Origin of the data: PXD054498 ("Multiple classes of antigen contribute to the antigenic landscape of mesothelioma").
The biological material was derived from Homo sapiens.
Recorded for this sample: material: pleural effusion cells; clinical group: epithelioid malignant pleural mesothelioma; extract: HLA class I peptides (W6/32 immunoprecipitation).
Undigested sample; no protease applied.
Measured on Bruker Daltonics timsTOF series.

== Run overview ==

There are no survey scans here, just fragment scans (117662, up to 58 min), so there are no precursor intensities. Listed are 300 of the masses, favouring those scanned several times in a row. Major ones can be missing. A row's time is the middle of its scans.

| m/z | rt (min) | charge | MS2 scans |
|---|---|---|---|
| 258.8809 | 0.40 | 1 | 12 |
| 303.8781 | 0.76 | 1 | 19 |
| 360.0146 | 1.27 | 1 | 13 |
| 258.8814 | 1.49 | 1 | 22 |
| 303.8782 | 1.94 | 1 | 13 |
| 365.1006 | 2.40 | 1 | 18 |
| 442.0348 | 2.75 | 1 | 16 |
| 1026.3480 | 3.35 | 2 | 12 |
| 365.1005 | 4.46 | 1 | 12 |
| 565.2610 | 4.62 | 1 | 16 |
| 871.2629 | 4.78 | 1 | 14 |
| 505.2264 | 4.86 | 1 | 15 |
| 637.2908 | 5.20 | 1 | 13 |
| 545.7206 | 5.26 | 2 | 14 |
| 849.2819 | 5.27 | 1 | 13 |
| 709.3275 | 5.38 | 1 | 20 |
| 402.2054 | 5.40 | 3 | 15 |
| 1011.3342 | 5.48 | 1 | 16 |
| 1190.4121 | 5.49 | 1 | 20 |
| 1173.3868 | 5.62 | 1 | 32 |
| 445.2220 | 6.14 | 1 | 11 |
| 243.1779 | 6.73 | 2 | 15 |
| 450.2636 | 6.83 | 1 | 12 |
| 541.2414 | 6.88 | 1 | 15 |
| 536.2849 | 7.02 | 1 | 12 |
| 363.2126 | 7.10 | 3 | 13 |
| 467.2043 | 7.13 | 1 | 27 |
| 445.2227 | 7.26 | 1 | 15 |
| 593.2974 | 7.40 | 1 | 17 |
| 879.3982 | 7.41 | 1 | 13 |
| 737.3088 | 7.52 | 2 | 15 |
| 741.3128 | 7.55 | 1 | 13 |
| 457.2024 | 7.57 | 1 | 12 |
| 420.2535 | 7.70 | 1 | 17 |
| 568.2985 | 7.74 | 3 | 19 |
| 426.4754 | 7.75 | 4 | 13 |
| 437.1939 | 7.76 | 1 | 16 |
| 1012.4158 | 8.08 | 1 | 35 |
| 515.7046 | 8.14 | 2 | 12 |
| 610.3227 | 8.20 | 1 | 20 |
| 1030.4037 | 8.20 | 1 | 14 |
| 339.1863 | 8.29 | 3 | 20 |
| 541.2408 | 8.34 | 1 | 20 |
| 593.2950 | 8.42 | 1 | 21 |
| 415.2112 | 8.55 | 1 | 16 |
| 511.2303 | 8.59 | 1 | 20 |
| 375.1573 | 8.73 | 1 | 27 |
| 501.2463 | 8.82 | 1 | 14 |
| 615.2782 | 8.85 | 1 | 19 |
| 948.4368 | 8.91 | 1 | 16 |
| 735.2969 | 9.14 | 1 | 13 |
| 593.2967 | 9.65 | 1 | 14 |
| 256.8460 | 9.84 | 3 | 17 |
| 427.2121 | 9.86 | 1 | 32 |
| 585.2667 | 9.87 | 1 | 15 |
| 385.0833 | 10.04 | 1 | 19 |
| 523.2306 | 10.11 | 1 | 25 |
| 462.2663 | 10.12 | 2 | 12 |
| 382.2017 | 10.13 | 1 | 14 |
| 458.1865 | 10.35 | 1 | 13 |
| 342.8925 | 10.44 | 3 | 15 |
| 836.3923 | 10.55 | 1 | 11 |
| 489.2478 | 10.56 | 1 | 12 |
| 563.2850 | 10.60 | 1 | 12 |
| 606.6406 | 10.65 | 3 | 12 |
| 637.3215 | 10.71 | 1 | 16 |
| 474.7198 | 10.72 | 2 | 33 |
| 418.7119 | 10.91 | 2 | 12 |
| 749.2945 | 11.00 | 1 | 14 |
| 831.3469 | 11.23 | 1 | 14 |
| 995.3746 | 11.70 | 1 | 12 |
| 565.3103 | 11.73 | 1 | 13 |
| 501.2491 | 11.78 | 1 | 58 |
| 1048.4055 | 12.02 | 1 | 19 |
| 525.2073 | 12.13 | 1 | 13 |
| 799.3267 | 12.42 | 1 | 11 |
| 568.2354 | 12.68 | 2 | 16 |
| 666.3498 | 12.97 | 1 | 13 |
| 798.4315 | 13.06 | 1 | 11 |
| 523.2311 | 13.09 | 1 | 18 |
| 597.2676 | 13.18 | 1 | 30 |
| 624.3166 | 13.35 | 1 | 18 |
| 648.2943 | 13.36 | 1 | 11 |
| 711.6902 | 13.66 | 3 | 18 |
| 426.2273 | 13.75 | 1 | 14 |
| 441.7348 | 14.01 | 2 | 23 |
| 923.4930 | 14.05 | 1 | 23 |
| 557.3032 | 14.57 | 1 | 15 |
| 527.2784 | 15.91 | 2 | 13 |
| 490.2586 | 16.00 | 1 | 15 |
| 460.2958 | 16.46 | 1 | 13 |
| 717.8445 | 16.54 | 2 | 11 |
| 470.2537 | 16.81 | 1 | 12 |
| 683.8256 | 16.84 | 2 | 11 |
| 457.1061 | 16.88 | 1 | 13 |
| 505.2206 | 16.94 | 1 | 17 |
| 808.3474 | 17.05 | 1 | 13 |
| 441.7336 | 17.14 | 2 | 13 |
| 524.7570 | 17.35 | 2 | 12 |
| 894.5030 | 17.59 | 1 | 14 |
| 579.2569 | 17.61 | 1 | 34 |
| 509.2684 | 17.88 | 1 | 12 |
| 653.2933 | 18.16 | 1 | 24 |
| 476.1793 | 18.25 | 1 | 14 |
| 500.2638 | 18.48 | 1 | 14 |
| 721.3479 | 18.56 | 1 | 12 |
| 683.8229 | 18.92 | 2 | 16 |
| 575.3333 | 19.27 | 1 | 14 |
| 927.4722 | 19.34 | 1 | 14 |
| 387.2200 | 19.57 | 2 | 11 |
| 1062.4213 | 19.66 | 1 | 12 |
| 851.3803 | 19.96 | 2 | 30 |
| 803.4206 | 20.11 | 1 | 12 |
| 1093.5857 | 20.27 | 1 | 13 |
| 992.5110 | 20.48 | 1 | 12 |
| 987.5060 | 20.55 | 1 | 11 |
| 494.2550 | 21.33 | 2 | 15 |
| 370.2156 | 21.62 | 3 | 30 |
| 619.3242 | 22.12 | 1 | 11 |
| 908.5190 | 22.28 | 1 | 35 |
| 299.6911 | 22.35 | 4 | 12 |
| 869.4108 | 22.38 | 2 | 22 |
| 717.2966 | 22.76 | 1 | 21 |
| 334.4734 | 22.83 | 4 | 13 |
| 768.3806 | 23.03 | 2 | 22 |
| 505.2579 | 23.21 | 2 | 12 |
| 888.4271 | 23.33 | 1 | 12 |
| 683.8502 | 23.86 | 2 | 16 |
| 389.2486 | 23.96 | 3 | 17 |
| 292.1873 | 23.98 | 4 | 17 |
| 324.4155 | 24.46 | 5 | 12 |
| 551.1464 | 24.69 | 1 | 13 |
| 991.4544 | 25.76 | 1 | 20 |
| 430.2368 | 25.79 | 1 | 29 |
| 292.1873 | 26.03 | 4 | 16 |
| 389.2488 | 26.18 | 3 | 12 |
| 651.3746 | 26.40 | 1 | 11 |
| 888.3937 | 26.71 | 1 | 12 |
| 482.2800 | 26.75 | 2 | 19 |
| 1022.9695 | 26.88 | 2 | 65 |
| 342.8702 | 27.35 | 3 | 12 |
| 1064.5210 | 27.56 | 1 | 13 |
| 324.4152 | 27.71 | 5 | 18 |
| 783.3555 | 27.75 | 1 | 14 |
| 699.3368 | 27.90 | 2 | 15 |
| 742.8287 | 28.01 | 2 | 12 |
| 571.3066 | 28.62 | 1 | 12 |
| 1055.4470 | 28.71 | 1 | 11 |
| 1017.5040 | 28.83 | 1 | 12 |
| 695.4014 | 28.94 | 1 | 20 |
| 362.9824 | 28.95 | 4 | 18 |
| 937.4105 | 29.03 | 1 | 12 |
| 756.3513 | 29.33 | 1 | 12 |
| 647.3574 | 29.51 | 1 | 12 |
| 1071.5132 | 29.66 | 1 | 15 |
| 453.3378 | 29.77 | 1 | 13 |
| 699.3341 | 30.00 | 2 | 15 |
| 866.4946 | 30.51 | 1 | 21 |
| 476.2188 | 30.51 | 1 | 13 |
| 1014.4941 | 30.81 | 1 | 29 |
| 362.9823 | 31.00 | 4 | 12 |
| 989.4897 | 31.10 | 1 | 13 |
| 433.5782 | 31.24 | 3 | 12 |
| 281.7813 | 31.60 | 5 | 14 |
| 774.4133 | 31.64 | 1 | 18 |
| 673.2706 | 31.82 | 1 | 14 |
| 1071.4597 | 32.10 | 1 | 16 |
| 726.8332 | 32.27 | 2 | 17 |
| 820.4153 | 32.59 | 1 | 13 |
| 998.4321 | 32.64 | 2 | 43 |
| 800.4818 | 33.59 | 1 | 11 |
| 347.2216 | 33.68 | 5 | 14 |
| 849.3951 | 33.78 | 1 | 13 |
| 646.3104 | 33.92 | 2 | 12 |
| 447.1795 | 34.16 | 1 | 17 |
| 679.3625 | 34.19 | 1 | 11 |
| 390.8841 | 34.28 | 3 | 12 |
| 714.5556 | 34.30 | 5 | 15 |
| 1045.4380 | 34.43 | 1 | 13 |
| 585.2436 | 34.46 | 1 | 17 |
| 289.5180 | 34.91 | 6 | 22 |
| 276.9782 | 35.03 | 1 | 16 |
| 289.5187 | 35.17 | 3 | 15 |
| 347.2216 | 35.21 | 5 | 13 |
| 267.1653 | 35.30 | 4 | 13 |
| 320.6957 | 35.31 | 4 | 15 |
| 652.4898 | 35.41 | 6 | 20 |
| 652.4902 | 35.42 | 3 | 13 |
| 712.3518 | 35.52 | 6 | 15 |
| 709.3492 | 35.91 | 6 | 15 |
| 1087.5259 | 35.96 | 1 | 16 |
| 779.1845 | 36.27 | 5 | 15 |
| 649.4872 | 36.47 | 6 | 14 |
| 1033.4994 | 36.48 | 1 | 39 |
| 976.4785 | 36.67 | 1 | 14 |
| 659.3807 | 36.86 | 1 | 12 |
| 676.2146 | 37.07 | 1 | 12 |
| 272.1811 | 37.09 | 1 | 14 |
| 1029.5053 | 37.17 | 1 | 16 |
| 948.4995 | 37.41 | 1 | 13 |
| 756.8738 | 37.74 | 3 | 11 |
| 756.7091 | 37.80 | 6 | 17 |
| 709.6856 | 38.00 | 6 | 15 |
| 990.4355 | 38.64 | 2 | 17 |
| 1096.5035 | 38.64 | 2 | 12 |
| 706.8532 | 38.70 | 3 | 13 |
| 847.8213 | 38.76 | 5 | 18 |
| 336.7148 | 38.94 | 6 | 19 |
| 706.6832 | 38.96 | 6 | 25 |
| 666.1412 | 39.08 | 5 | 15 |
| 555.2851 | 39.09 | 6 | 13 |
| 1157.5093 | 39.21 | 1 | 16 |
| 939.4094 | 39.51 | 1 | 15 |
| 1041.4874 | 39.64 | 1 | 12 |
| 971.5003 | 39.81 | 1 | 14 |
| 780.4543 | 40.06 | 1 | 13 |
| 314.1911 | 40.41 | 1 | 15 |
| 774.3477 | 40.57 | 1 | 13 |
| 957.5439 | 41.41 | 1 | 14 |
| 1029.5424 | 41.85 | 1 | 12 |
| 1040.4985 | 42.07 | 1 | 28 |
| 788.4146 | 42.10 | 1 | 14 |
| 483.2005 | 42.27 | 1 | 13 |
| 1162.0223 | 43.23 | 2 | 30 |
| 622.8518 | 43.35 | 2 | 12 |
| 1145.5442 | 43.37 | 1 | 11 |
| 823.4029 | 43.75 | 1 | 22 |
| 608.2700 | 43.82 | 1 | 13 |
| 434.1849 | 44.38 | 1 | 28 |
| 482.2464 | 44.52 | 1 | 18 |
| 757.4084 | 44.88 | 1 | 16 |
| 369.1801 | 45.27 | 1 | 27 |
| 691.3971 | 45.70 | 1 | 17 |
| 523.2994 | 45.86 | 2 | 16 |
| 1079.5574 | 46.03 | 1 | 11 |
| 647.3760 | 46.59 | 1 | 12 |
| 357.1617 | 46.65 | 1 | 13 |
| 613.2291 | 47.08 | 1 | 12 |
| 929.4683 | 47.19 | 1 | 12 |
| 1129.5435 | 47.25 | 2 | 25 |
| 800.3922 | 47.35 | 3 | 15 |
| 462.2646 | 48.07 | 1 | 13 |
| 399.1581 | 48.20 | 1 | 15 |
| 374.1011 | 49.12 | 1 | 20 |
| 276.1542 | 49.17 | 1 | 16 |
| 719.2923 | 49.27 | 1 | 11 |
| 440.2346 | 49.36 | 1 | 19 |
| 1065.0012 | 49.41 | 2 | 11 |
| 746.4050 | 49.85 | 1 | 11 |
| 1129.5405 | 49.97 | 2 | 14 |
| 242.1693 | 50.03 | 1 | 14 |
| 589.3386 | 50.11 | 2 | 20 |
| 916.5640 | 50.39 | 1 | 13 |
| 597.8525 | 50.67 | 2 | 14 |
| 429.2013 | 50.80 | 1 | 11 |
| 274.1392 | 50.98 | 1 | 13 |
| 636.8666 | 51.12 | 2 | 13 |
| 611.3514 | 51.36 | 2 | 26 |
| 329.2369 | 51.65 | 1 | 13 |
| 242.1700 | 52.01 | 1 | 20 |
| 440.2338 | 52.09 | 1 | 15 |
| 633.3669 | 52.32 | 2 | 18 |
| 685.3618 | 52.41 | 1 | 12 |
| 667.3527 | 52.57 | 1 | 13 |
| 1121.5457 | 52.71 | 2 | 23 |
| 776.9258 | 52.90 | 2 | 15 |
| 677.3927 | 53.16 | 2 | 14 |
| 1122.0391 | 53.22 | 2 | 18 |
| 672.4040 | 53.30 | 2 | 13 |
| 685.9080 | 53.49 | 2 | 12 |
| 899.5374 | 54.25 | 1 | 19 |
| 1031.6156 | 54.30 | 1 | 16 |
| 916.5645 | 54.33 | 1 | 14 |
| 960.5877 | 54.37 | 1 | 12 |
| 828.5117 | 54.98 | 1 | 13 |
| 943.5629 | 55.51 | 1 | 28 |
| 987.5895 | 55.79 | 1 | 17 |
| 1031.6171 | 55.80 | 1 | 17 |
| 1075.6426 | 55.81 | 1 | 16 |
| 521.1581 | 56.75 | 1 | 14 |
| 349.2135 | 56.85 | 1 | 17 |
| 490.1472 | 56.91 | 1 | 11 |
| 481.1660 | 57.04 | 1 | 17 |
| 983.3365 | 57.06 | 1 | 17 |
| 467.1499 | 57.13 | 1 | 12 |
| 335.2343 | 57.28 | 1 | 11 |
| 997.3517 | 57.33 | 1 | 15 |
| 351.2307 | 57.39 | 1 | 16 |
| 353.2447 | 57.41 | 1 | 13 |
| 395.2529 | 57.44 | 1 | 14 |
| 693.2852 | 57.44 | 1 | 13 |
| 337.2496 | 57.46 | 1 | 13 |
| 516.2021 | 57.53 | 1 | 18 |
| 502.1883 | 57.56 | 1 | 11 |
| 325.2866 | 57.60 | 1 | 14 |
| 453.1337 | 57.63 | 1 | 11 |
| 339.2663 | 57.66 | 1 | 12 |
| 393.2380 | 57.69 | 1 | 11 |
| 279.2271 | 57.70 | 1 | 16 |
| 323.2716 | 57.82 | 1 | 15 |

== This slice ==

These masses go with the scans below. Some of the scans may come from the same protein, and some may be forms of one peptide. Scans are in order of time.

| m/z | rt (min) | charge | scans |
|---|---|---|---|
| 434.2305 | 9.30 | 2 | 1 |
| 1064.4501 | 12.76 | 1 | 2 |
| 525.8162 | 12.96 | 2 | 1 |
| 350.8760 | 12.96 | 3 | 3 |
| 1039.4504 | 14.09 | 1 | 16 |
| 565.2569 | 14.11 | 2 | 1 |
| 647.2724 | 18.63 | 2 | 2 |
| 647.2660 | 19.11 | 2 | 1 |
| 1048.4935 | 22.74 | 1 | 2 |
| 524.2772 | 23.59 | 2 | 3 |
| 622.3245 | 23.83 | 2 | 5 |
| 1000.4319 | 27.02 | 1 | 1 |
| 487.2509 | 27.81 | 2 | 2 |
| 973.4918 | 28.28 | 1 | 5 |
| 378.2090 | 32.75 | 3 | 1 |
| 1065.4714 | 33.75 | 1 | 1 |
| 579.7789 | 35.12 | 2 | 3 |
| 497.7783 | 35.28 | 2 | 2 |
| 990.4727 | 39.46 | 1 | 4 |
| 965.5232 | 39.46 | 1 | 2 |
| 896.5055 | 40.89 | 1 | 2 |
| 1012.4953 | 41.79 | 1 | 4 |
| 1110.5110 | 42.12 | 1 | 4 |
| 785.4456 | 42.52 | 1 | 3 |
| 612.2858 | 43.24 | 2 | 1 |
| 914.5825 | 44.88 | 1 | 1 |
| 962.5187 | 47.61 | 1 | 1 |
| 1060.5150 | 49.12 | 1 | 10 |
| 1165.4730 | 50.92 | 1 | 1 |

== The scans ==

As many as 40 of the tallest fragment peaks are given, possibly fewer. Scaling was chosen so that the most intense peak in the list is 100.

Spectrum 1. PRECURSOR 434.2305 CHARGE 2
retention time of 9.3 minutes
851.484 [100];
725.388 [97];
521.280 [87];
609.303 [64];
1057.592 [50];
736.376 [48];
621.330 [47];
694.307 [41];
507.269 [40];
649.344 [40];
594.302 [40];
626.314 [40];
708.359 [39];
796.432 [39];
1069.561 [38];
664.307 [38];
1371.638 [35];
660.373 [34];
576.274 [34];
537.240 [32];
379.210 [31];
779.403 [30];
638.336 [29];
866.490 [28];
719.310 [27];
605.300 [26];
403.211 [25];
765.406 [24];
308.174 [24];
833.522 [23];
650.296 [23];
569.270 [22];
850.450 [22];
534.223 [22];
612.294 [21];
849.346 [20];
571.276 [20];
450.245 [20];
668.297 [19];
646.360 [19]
Putative peptide: AAVAHAQSL - very strong, 98%
What each peak is: y_7 (725.388), b_6 (521.280), y_6-NH3 (609.303), b_8 (736.376), b_7 (649.344), y_6 (626.314), y_7-NH3 (708.359), y_8 (796.432), internal-AVAH (379.210), y_8-NH3 (779.403), internal-VAH (308.174), b_5 (450.245)

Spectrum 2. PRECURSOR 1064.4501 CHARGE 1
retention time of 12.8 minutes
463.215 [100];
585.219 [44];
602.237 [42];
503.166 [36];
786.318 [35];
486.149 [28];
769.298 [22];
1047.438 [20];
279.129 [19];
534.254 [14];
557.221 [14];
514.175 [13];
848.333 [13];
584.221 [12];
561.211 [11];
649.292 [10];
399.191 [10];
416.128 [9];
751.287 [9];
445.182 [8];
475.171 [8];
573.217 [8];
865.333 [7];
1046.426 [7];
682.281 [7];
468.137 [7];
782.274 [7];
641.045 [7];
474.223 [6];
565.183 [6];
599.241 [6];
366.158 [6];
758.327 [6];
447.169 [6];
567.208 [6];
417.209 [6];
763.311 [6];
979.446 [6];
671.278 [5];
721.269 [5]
Putative peptide: VSDDNAPSPY - very strong, 99%
What each peak is: y_4 (463.215), b_6-NH3 (585.219), b_6 (602.237), b_8 (786.318), b_8-NH3 (769.298), parent-NH3 (1047.438), y_2 (279.129), y_5 (534.254), b_5-NH3 (514.175), b_6-H2O (584.221), b_9-H2O (865.333), parent-H2O (1046.426), b_7-NH3 (682.281), y_3 (366.158), a_8 (758.327), y_7 (763.311)

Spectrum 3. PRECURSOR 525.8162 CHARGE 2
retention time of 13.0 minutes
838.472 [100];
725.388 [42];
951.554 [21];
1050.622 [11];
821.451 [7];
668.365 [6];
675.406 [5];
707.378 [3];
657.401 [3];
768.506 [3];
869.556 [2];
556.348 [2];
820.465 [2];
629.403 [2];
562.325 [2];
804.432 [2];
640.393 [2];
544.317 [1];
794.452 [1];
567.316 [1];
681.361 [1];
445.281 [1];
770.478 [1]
Putative peptide: VILGTRKTY - very strong, 99%
What each peak is: y_7 (838.472), y_6 (725.388), y_8 (951.554), parent (1050.622), y_7-NH3 (821.451), y_5 (668.365), y_6-H2O (707.378), b_7 (768.506), b_8 (869.556), y_7-H2O (820.465), b_6 (640.393), y_4 (567.316)

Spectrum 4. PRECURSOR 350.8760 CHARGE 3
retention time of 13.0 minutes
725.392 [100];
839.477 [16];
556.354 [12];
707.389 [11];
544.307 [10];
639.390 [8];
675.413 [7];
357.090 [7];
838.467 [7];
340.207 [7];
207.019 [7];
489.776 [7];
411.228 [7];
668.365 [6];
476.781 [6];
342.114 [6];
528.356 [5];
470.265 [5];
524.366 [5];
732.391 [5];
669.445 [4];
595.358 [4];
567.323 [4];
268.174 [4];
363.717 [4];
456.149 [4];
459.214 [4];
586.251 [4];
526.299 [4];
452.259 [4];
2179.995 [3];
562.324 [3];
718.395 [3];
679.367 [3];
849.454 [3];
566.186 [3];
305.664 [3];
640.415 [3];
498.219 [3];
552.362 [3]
The same neutral mass as scan 3, in a different charge state and at about the same time. Recurring here: that scan's y_4, y_5, y_6 and y_7.
Putative peptide: VILGTRKTY - very strong, 99%
What each peak is: y_6 (725.392), y_6-H2O (707.389), y_7 (838.467), y_3 (411.228), y_5 (668.365), y_4 (567.323), b_6 (640.415)

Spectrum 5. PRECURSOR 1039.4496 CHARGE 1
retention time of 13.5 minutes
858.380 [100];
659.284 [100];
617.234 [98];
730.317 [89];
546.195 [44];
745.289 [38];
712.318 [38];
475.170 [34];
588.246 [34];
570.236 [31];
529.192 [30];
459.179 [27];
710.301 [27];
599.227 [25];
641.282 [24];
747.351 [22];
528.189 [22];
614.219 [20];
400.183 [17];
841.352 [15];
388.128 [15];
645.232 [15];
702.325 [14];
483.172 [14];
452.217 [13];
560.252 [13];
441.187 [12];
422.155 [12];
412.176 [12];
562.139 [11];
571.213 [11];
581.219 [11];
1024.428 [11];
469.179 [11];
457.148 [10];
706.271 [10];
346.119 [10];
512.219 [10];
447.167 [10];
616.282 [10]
Putative peptide: ISEEEAAQY - very strong, 99%
What each peak is: b_8 (858.380), b_6 (659.284), b_7 (730.317), b_7-H2O (712.318), internal-SEEE (475.170), b_5 (588.246), b_5-H2O (570.236), y_6 (710.301), b_6-H2O (641.282), internal-EAAQ (400.183), b_8-NH3 (841.352), internal-EEE (388.128), a_7 (702.325), y_4 (452.217), a_5 (560.252), b_4-H2O (441.187), internal-SEE (346.119)

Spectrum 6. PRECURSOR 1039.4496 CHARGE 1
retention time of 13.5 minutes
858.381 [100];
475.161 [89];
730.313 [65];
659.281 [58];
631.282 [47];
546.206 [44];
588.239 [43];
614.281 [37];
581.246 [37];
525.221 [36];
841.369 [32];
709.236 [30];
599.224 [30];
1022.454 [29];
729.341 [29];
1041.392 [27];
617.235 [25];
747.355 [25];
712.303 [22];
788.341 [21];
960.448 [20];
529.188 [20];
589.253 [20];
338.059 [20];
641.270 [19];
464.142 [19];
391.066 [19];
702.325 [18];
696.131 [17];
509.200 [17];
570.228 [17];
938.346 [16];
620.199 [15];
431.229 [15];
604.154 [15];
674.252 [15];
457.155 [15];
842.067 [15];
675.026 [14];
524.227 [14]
The same precursor as scan 5 and at about the same time. Recurring here: scan 5's b_5, b_6, b_7 and b_8.
Putative peptide: ISEEEAAQY - very strong, 99%
What each peak is: b_8 (858.381), internal-SEEE (475.161), b_7 (730.313), b_6 (659.281), a_6 (631.282), b_5 (588.239), y_5 (581.246), b_7-H2O (712.303), b_6-H2O (641.270), a_7 (702.325), b_5-H2O (570.228)

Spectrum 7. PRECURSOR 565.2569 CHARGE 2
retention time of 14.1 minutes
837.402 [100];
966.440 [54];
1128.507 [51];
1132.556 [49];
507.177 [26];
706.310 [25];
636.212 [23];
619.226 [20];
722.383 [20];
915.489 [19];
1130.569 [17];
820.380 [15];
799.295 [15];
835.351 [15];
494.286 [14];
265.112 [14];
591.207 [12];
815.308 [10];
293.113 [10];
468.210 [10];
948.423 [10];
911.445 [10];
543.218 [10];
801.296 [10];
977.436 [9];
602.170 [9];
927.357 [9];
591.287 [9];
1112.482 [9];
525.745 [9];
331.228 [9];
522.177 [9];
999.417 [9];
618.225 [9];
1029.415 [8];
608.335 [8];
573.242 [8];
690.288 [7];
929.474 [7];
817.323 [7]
Putative peptide: YEDNNYKAL - very strong, 99%
What each peak is: y_7 (837.402), y_8 (966.440), internal-DNNY (507.177), b_5 (636.212), y_6 (722.383), y_7-NH3 (820.380), b_6 (799.295), y_4 (494.286), a_2 (265.112), b_2 (293.113), y_8-H2O (948.423), b_7 (927.357), y_5-NH3 (591.287), y_3 (331.228), b_4 (522.177), b_5-H2O (618.225), y_5 (608.335)

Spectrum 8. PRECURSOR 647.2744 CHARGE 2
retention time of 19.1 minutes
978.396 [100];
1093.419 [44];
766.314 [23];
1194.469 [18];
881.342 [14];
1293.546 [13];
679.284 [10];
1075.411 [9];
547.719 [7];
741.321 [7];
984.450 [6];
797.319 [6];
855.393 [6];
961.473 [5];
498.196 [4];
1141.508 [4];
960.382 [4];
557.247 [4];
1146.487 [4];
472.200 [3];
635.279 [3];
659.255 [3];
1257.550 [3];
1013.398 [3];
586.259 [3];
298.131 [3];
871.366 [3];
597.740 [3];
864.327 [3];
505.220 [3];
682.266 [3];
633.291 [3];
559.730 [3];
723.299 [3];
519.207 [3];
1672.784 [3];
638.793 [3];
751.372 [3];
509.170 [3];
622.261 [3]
Putative peptide: VTDPDSGLCSHY - very strong, 99%
What each peak is: y_9 (978.396), y_10 (1093.419), y_7 (766.314), y_11 (1194.469), y_8 (881.342), parent (1293.546), y_6 (679.284), y_10-H2O (1075.411), y_9-H2O (960.382), y_11 2+ (597.740), y_5 (622.261)

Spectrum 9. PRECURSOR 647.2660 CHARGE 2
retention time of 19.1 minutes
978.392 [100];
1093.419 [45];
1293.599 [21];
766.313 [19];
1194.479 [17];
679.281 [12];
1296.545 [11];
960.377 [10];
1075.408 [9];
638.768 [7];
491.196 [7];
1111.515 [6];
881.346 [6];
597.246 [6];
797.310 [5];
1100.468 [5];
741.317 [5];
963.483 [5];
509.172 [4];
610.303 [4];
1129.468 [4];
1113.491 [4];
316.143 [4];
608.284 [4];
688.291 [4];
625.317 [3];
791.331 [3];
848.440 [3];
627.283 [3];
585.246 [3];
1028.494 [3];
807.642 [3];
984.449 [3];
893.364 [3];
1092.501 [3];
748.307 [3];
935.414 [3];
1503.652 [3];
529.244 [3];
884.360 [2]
The same precursor as scan 8 and at about the same time. The peaks in common include that scan's y_6, y_7, y_8, y_9, y_10 and y_11.
Putative peptide: VTDPDSGLCSHY - very strong, 99%
What each peak is: y_9 (978.392), y_10 (1093.419), y_7 (766.313), y_11 (1194.479), y_6 (679.281), y_9-H2O (960.377), y_10-H2O (1075.408), parent-NH3 2+ (638.768), y_8 (881.346), b_6-H2O (597.246), y_4 (509.172), b_3 (316.143), y_7-H2O (748.307)

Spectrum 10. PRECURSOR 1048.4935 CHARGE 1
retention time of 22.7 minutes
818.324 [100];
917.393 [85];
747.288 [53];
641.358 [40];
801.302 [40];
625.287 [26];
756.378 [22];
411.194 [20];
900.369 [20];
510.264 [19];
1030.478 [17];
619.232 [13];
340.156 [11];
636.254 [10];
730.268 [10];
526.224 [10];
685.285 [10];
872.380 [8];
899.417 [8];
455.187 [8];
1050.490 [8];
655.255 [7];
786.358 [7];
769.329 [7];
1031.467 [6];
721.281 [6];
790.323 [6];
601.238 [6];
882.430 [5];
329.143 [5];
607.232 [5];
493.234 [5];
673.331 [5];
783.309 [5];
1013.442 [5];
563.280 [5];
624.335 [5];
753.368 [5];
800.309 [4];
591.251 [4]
Putative peptide: YEDPNQAVL - very strong, 99%
What each peak is: b_7 (818.324), b_8 (917.393), b_6 (747.288), y_6 (641.358), b_7-NH3 (801.302), y_7 (756.378), internal-PNQA (411.194), b_8-NH3 (900.369), internal-PNQAV (510.264), parent-H2O (1030.478), b_5 (619.232), internal-PNQ (340.156), b_6-NH3 (730.268), internal-DPNQ (455.187), parent-NH3 (1031.467), a_7 (790.323), y_6-NH3 (624.335), b_7-H2O (800.309)

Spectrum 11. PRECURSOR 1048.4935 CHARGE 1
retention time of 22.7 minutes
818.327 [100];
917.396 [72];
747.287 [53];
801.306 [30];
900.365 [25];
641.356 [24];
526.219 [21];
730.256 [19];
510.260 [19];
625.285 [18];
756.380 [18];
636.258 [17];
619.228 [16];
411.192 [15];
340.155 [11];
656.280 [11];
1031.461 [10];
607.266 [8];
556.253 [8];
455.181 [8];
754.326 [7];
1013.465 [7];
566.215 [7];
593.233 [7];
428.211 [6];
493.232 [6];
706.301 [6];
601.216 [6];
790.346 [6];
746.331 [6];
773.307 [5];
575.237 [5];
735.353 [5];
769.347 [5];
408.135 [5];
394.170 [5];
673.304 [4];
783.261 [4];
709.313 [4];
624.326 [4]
Same precursor as scan 10 and at about the same time. Shared peaks include that scan's b_5, b_6, b_7, b_8, y_6 and y_7.
Putative peptide: YEDPNQAVL - very strong, 99%
What each peak is: b_7 (818.327), b_8 (917.396), b_6 (747.287), b_7-NH3 (801.306), b_8-NH3 (900.365), y_6 (641.356), b_6-NH3 (730.256), internal-PNQAV (510.260), y_7 (756.380), b_5 (619.228), internal-PNQA (411.192), internal-PNQ (340.155), parent-NH3 (1031.461), internal-DPNQ (455.181), b_5-H2O (601.216), b_3 (408.135), y_6-NH3 (624.326)

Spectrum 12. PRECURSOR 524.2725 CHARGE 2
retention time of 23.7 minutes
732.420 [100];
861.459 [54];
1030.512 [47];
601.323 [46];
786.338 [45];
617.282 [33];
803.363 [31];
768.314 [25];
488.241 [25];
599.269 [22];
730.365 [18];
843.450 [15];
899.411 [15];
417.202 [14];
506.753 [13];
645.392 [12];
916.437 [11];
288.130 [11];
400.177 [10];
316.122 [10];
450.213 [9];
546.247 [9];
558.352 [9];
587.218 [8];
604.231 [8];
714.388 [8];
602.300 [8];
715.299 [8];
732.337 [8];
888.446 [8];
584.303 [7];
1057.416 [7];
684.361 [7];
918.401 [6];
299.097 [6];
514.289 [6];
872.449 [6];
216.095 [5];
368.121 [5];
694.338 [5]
Putative peptide: WESSNKALL - very strong, 99%
What each peak is: y_7 (732.420), y_8 (861.459), b_7-NH3 (786.338), b_7 (803.363), y_8-H2O (843.450), b_8-NH3 (899.411), internal-SSNK (417.202), y_6 (645.392), b_8 (916.437), a_2 (288.130), b_2 (316.122), b_8-NH3 2+ (450.213), y_5 (558.352), b_5-NH3 (587.218), b_5 (604.231), y_7-H2O (714.388), b_6-NH3 (715.299), b_6 (732.337), a_8 (888.446)

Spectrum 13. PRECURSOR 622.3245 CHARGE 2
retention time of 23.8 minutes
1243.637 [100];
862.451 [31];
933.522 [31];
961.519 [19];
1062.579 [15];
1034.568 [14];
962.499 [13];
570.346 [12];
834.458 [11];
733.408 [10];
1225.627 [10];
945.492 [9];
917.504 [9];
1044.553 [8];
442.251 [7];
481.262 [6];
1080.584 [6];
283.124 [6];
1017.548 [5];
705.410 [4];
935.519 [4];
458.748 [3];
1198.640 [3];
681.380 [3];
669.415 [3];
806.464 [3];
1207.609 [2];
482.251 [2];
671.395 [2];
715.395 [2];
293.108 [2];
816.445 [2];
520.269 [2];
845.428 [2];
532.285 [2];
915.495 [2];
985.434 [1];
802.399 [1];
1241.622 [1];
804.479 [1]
Putative peptide: RVWKYEVTY - very strong, 99%
What each peak is: parent (1243.637), b_6 (862.451), a_7 (933.522), b_7 (961.519), b_4 (570.346), a_6 (834.458), b_5 (733.408), b_8-H2O (1044.553), b_3 (442.251), b_7 2+ (481.262), y_2 (283.124), a_5 (705.410), b_5-H2O (715.395), internal-KYEV (520.269), b_6-NH3 (845.428), y_6 (802.399)

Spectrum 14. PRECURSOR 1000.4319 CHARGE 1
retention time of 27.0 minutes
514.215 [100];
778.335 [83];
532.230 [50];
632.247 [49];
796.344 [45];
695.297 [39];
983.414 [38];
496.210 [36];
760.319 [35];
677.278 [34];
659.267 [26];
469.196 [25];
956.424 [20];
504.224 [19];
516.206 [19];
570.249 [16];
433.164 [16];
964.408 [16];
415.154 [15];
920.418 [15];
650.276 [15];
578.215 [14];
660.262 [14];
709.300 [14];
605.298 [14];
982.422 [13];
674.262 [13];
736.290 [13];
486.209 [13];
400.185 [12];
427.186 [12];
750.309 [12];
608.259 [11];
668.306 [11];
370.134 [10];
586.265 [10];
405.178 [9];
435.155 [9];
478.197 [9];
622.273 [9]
Putative peptide: SSNGSVYTW - very strong, 99%
What each peak is: b_6-H2O (514.215), b_8-H2O (778.335), b_6 (532.230), b_8 (796.344), b_7 (695.297), parent-NH3 (983.414), b_7-H2O (677.278), y_3 (469.196), b_5 (433.164), b_5-H2O (415.154), parent-H2O (982.422)

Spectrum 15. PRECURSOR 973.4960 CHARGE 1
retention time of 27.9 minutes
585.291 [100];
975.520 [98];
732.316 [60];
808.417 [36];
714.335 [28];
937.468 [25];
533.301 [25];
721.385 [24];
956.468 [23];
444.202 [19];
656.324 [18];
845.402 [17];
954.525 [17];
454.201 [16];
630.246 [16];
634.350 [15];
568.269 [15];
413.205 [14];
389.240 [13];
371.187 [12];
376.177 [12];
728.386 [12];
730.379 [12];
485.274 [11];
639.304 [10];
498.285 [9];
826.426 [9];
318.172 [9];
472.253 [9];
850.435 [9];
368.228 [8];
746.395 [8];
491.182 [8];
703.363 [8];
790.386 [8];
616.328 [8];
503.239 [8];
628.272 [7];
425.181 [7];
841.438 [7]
Putative peptide: KLFGSTSSF - very strong, 99%
What each peak is: y_7 (732.316), b_8 (808.417), b_5 (533.301), b_7 (721.385), parent-NH3 (956.468), y_8 (845.402), b_6 (634.350), b_7-H2O (703.363)

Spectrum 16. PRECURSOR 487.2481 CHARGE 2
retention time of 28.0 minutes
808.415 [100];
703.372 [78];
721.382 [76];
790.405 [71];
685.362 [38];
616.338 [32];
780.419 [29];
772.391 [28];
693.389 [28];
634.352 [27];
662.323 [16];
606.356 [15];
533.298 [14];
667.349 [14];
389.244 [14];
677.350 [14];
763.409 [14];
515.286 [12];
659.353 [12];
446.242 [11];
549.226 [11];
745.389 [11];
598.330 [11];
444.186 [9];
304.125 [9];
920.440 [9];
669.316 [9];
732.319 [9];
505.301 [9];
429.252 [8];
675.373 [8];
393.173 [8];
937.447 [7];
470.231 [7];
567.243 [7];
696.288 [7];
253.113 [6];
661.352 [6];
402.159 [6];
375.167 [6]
The same neutral mass as scan 15, at another charge and at about the same time. Recurring here: that scan's b_5, b_6, b_7, b_8 and y_7.
Putative peptide: KLFGSTSSF - very strong, 99%
What each peak is: b_8 (808.415), b_7-H2O (703.372), b_7 (721.382), b_8-H2O (790.405), b_6-H2O (616.338), a_8 (780.419), a_7 (693.389), b_6 (634.352), a_6 (606.356), b_5 (533.298), b_3 (389.244), b_5-H2O (515.286), y_7 (732.319), b_4-NH3 (429.252), internal-FGST (393.173), y_6-H2O (567.243), y_2 (253.113)

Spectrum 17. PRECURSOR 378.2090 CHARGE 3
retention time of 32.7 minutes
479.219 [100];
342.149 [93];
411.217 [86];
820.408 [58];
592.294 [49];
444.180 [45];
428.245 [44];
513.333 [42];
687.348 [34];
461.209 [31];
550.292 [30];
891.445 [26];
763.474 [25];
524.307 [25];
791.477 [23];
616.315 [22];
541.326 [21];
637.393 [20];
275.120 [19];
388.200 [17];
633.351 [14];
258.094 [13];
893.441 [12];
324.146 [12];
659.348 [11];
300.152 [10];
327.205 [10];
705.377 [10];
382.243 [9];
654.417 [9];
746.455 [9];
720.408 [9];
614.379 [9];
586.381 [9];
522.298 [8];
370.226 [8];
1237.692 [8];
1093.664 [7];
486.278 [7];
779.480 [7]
Putative peptide: KLADIIHHW - very strong, 99%
What each peak is: y_3 (479.219), y_2 (342.149), b_4-NH3 (411.217), y_6 (820.408), y_4 (592.294), b_4 (428.245), a_5 (513.333), y_3-H2O (461.209), y_7 (891.445), a_7 (763.474), b_5-NH3 (524.307), b_7 (791.477), b_5 (541.326), b_6-NH3 (637.393), internal-HH (275.120), y_2-H2O (324.146), internal-LAD (300.152), y_5 (705.377), b_6 (654.417)

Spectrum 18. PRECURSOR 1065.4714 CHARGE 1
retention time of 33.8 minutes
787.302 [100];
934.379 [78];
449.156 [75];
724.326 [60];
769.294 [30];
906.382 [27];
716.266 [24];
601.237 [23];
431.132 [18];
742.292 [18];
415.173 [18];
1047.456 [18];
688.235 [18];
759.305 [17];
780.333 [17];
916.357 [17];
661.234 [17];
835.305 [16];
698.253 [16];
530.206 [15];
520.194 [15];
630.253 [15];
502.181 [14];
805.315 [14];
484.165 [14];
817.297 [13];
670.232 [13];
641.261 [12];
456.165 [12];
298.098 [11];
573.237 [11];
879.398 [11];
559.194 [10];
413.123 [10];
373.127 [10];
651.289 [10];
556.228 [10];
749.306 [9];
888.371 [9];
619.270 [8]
Putative peptide: GEVEGEDAFL - very strong, 99%
What each peak is: b_8 (787.302), b_9 (934.379), b_8-H2O (769.294), a_9 (906.382), b_7 (716.266), b_6 (601.237), internal-EGED (431.132), b_4 (415.173), parent-H2O (1047.456), a_8 (759.305), y_7 (780.333), b_9-H2O (916.357), b_7-H2O (698.253), a_6 (573.237), y_8 (879.398), internal-GEDA (373.127), y_6 (651.289)

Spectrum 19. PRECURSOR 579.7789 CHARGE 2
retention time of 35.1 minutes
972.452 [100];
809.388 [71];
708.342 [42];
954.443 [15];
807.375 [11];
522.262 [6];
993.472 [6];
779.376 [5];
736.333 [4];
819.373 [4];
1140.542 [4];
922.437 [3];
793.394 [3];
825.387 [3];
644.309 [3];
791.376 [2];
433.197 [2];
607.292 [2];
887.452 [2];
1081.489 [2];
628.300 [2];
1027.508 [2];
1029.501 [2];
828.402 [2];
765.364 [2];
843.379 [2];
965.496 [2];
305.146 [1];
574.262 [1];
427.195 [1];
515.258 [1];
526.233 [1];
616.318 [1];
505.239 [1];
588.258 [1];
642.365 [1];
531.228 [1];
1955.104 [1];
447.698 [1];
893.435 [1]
Putative peptide: SVYTWREAF - very strong, 99%
What each peak is: y_7 (972.452), y_6 (809.388), y_5 (708.342), y_7-H2O (954.443), y_4 (522.262), b_8 (993.472), b_7 (922.437), b_6 (793.394), y_6-H2O (791.376), internal-YTWR (607.292), y_4-NH3 (505.239)

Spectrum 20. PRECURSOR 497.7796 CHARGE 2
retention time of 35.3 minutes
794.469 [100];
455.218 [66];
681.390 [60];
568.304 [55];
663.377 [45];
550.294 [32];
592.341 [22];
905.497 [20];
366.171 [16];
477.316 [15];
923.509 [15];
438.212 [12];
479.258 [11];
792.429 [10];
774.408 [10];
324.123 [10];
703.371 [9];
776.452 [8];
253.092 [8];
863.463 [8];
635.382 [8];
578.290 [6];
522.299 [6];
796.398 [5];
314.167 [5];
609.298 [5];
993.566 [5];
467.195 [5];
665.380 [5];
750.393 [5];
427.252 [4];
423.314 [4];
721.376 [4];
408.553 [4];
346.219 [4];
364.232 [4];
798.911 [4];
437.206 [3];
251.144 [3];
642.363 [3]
Putative peptide: AELILHDAL - strong, 95%
What each peak is: y_7 (794.469), y_4 (455.218), y_6 (681.390), y_5 (568.304), y_6-H2O (663.377), y_5-H2O (550.294), y_8-H2O (905.497), internal-LHD (366.171), internal-LILH (477.316), y_8 (923.509), internal-ILHD (479.258), b_7 (792.429), b_7-H2O (774.408), internal-HDA (324.123), y_7-H2O (776.452), internal-HD (253.092), b_8 (863.463), b_3 (314.167), b_4 (427.252), internal-ILH (364.232), y_4-H2O (437.206), internal-LH (251.144)

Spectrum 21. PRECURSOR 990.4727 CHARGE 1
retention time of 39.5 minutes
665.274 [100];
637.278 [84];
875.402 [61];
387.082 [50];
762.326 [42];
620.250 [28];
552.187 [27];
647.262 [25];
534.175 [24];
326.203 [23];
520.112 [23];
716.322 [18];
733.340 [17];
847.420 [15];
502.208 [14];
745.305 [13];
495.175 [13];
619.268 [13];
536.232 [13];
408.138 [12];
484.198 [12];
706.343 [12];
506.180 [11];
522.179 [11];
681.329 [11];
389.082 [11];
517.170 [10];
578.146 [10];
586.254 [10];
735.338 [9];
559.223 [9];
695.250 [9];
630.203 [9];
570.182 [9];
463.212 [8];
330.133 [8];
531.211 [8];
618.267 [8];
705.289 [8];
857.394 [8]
Putative peptide: YEDSGIPLP - very strong, 99%
What each peak is: b_6 (665.274), a_6 (637.278), b_8 (875.402), b_7 (762.326), b_5 (552.187), b_6-H2O (647.262), b_5-H2O (534.175), y_3 (326.203), a_8 (847.420), b_4 (495.175), b_3 (408.138), b_8-H2O (857.394)

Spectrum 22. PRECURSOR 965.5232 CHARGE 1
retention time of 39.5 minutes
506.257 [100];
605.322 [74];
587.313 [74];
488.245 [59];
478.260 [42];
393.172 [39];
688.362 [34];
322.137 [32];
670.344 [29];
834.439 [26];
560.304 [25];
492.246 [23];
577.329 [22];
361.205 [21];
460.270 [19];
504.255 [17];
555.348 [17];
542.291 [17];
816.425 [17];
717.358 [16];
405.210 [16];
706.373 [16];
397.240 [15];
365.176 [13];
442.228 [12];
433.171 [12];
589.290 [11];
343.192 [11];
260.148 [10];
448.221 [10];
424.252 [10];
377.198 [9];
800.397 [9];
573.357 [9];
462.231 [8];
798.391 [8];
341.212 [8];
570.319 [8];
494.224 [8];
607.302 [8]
Putative peptide: TYGALVTQL - very strong, 99%
What each peak is: b_5 (506.257), b_6 (605.322), b_6-H2O (587.313), b_5-H2O (488.245), a_5 (478.260), b_4 (393.172), b_7-H2O (688.362), b_3 (322.137), b_8 (834.439), a_6 (577.329), y_3 (361.205), y_4 (460.270), y_5-H2O (555.348), b_8-H2O (816.425), internal-YGAL (405.210), b_7 (706.373), a_4 (365.176), y_3-H2O (343.192), y_5 (573.357), internal-GALV (341.212)

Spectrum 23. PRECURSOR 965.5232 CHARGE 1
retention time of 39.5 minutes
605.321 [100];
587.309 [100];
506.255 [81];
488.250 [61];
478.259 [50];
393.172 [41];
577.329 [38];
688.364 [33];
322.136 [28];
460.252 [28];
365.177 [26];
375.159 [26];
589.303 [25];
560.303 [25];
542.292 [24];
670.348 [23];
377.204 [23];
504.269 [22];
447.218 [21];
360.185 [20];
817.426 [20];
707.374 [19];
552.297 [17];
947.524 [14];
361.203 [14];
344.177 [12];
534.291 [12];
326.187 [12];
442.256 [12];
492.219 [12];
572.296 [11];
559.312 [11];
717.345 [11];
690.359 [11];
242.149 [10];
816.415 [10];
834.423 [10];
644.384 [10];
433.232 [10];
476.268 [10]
The same precursor as scan 22 and at about the same time. Shared peaks include that scan's b_3, b_4, b_5, b_6, b_8 and y_3.
Putative peptide: TYGALVTQL - very strong, 99%
What each peak is: b_6 (605.321), b_6-H2O (587.309), b_5 (506.255), a_5 (478.259), b_4 (393.172), a_6 (577.329), b_7-H2O (688.364), b_3 (322.136), a_4 (365.177), b_4-H2O (375.159), y_3 (361.203), y_4-H2O (442.256), y_2-H2O (242.149), b_8-H2O (816.415), b_8 (834.423), y_6 (644.384)

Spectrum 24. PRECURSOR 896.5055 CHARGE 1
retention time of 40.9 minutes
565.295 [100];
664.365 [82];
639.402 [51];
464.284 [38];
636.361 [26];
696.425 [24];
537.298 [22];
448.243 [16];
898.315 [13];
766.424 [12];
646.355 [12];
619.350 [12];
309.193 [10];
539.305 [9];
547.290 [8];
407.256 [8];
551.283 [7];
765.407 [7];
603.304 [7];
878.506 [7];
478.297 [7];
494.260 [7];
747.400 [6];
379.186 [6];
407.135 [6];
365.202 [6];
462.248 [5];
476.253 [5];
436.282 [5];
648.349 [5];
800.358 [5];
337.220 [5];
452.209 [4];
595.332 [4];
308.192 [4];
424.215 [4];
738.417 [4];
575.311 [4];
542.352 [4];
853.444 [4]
Putative peptide: AEGPPIVTL - very strong, 99%
What each peak is: b_6 (565.295), b_7 (664.365), y_6 (639.402), a_7 (636.361), y_7 (696.425), a_6 (537.298), b_7-H2O (646.355), b_6-H2O (547.290), b_8 (765.407), parent-H2O (878.506), b_8-H2O (747.400), b_5 (452.209), internal-PPI (308.192), a_5 (424.215), y_5 (542.352)

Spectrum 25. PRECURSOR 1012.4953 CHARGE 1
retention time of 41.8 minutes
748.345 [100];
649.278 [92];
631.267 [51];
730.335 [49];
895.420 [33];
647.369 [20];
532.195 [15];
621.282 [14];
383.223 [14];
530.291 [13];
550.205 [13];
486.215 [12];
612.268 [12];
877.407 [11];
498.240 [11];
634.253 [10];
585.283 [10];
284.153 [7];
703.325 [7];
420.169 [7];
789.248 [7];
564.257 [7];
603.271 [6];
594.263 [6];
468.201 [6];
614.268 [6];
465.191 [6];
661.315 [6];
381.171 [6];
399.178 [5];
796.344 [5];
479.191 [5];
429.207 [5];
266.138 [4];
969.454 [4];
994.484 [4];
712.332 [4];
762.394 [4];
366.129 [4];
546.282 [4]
Putative peptide: YSDPSVVFV - very strong, 99%
What each peak is: b_7 (748.345), b_6 (649.278), b_6-H2O (631.267), b_7-H2O (730.335), b_8 (895.420), y_6 (647.369), b_5-H2O (532.195), a_6 (621.282), internal-PSVV (383.223), internal-PSVVF (530.291), b_5 (550.205), b_8-H2O (877.407), internal-PSV (284.153), internal-DPSV (399.178), parent-H2O (994.484), y_7 (762.394), b_3 (366.129)

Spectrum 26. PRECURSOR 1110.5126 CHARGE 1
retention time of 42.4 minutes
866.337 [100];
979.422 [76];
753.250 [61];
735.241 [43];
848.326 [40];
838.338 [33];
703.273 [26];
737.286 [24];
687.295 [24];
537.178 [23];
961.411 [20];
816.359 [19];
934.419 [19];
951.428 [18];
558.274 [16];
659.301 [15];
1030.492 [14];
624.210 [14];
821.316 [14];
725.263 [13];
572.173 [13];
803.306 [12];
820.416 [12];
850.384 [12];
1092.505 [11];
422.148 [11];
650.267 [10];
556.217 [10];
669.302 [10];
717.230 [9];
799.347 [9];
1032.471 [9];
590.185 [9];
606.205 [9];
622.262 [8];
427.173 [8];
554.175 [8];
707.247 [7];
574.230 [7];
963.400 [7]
Putative peptide: YEEDSELLL - very strong, 99%
What each peak is: b_7 (866.337), b_8 (979.422), b_6 (753.250), b_6-H2O (735.241), b_7-H2O (848.326), a_7 (838.338), b_4 (537.178), b_8-H2O (961.411), a_8 (951.428), b_5 (624.210), a_6 (725.263), parent-H2O (1092.505), b_3 (422.148), b_5-H2O (606.205)

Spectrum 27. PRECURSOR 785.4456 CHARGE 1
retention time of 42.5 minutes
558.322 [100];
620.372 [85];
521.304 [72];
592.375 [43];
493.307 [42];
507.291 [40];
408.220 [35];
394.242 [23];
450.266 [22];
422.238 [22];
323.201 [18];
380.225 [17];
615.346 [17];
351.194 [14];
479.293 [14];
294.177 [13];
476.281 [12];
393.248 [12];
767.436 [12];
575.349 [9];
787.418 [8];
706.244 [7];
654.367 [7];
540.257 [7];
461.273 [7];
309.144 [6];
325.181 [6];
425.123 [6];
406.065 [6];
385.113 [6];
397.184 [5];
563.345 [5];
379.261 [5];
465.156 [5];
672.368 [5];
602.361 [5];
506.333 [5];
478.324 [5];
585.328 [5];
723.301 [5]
Putative peptide: IGGPPVVF - very strong, 99%
What each peak is: y_5 (558.322), b_7 (620.372), b_6 (521.304), a_7 (592.375), a_6 (493.307), a_5 (394.242), b_5 (422.238), y_6 (615.346), internal-PPV (294.177), internal-PPVV (393.248), parent-H2O (767.436), y_4 (461.273), b_4 (325.181), y_7 (672.368), b_7-H2O (602.361)

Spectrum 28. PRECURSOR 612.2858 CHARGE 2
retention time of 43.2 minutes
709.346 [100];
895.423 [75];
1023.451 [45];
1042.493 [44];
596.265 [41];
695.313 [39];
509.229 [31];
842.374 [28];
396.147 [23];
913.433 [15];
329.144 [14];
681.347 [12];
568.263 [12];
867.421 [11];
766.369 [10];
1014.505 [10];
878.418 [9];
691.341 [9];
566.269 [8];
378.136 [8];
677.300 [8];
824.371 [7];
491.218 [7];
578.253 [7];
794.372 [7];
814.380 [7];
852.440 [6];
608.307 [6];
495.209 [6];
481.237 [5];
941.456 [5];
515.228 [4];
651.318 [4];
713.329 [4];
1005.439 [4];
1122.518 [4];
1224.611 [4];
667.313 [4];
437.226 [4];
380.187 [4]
Putative peptide: TVEEHIWFY - strong, 85% or TVEEHLWFY - very weak, 10%
What each peak is, taking the likeliest candidate: b_6 (709.346), b_7 (895.423), y_7 (1023.451), b_8 (1042.493), b_5 (596.265), internal-EEHI (509.229), internal-EEH (396.147), y_2 (329.144), a_6 (681.347), a_5 (568.263), a_7 (867.421), a_8 (1014.505), b_6-H2O (691.341), internal-EHIW (566.269), internal-EEH-H2O (378.136), b_5-H2O (578.253), internal-VEEH (495.209), y_3 (515.228), y_7-H2O (1005.439), y_8 (1122.518), internal-HIW (437.226), internal-EHI (380.187)

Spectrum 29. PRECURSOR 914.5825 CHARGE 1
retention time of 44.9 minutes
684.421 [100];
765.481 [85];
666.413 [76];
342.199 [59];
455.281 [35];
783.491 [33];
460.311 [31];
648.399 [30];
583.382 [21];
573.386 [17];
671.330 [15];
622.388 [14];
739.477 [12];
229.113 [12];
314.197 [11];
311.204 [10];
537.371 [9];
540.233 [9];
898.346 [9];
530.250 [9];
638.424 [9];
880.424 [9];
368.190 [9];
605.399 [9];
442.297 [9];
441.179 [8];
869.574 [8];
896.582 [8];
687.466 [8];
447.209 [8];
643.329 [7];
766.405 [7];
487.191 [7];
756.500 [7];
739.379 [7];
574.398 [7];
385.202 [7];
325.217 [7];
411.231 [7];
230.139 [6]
Putative peptide: DIILKTVL - very strong, 98%
What each peak is: b_6 (684.421), b_7-H2O (765.481), b_6-H2O (666.413), b_3 (342.199), b_4 (455.281), b_7 (783.491), y_4 (460.311), b_5 (583.382), y_5 (573.386), b_2 (229.113), a_3 (314.197), y_4-H2O (442.297), parent-H2O (896.582), y_5 13C (574.398)

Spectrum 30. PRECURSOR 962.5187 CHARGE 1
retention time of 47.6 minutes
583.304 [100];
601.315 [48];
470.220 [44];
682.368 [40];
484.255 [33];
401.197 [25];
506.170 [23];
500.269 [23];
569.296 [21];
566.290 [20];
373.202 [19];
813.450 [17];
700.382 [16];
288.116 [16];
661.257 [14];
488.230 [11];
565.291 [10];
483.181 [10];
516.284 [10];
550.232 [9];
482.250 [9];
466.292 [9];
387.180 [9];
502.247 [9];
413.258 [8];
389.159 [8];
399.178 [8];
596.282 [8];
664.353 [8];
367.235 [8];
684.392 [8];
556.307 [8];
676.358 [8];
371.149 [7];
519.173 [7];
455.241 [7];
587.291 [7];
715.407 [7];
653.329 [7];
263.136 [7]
Putative peptide: SEAIVTVIM - strong, 95%
What each peak is: b_6-H2O (583.304), b_6 (601.315), b_7-H2O (682.368), b_4 (401.197), b_5 (500.269), a_4 (373.202), b_8 (813.450), b_7 (700.382), b_3 (288.116), b_5-H2O (482.250), y_2 (263.136)

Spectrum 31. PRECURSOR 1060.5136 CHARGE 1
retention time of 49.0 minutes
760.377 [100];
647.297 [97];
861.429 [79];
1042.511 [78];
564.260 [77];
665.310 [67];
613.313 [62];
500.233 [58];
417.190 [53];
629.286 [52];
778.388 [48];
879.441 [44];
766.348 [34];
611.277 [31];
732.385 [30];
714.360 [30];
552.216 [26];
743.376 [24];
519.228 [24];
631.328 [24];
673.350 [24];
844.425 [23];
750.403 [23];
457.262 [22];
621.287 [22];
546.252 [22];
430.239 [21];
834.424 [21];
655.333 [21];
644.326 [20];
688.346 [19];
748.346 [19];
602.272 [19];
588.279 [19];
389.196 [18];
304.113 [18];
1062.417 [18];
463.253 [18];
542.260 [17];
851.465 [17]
Putative peptide: SSELFTLTY - very strong, 99%
What each peak is: b_7-H2O (760.377), b_6-H2O (647.297), b_8-H2O (861.429), parent-H2O (1042.511), b_5 (564.260), b_6 (665.310), b_4 (417.190), b_7 (778.388), b_8 (879.441), a_7 (750.403), b_5-H2O (546.252), y_5 (644.326), a_4 (389.196), b_3 (304.113), internal-FTLT (463.253)

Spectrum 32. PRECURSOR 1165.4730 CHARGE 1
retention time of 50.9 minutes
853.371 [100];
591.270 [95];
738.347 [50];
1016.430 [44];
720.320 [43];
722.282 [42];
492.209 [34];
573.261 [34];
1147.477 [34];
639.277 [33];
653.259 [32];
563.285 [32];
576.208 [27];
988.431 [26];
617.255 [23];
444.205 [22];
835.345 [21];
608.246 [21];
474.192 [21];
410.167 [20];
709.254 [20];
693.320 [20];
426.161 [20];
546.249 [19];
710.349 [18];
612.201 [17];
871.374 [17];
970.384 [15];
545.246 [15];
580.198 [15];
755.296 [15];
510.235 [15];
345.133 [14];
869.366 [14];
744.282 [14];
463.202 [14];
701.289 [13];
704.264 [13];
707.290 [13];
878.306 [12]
Putative peptide: VTDGAFFDYM - very strong, 99%
What each peak is: b_8 (853.371), b_6 (591.270), b_7 (738.347), b_9 (1016.430), b_7-H2O (720.320), y_5 (722.282), b_6-H2O (573.261), parent-H2O (1147.477), a_6 (563.285), a_9 (988.431), b_5 (444.205), b_8-H2O (835.345), internal-FFD (410.167), internal-FDY (426.161), a_7 (710.349), internal-TDGA (345.133), y_5-H2O (704.264)

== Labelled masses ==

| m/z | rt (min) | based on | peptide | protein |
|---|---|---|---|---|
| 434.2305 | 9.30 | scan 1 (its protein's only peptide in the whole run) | AAVAHAQSL | OGDH (rests on one peptide) |
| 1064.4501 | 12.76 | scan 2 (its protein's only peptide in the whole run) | VSDDNAPSPY | ATOSA (rests on one peptide) |
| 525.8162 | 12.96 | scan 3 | VILGTRKTY | PIGT |
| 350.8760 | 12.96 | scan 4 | VILGTRKTY | PIGT |
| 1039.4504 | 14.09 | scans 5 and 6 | ISEEEAAQY | SAE1 |
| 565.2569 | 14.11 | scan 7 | YEDNNYKAL | ABCA1 |
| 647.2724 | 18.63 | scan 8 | VTDPDSGLCSHY | AFDN |
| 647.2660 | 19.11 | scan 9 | VTDPDSGLCSHY | AFDN |
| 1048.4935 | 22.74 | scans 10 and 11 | YEDPNQAVL | EPHA2 |
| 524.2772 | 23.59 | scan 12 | WESSNKALL | TXLNA |
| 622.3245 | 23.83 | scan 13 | RVWKYEVTY | EPHA2 |
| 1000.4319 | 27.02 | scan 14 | SSNGSVYTW | ABCA1 |
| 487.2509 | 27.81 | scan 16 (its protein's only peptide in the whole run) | KLFGSTSSF | CD55 (rests on one peptide) |
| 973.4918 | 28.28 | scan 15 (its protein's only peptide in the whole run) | KLFGSTSSF | CD55 (rests on one peptide) |
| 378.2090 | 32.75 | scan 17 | KLADIIHHW | AFDN |
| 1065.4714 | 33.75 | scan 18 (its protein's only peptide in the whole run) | GEVEGEDAFL | LUZP1 (rests on one peptide) |
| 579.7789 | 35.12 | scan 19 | SVYTWREAF | ABCA1 |
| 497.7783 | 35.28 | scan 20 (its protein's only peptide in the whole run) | AELILHDAL | TTC19 (rests on one peptide) |
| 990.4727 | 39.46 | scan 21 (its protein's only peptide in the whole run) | YEDSGIPLP | BACC1 (rests on one peptide) |
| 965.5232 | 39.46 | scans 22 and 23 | TYGALVTQL | TRAPPC3 |
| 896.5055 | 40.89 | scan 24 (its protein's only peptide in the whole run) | AEGPPIVTL | CRAT (rests on one peptide) |
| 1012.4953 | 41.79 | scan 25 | YSDPSVVFV | ABCA1 |
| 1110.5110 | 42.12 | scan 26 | YEEDSELLL | SAE1 |
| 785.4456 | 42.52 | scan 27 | IGGPPVVF | ABCA1 |
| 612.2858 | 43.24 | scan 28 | TVEEHIWFY | ABCA1 (or a close relative) |
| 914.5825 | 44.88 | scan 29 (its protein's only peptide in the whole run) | DIILKTVL | GPCPD1 (rests on one peptide) |
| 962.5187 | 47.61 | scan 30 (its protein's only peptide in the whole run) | SEAIVTVIM | TMEM69 (rests on one peptide) |
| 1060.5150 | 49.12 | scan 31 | SSELFTLTY | TRAPPC3 |
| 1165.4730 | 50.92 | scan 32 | VTDGAFFDYM | FBXO4 |

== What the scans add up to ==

- Scans 5, 6 and 26: 2 peptides of SUMO-activating enzyme subunit 1 (SAE1, Q9UBE0). These scans cover residues 11-19 and 262-270 of its 346 residues.
- Scans 7, 14, 19, 25, 27 and 28: 6 peptides of Phospholipid-transporting ATPase ABCA1 (ABCA1, O95477). These scans cover residues 325-333, 476-488, 712-720, 989-997 and 2060-2067 of its 2261 residues. 1 of the peptides could also come from a close relative.
- Scans 8, 9 and 17: 2 peptides of Afadin (AFDN, P55196). These scans cover residues 12-20 and 803-814 of its 1824 residues.
- Scans 10, 11 and 13: 2 peptides of Ephrin type-A receptor 2 (EPHA2, P29317). These scans cover residues 465-473 and 594-602 of its 976 residues.
- Scans 22, 23 and 31: 2 peptides of Trafficking protein particle complex subunit 3 (TRAPPC3, O43617). These scans cover residues 15-30 of its 180 residues.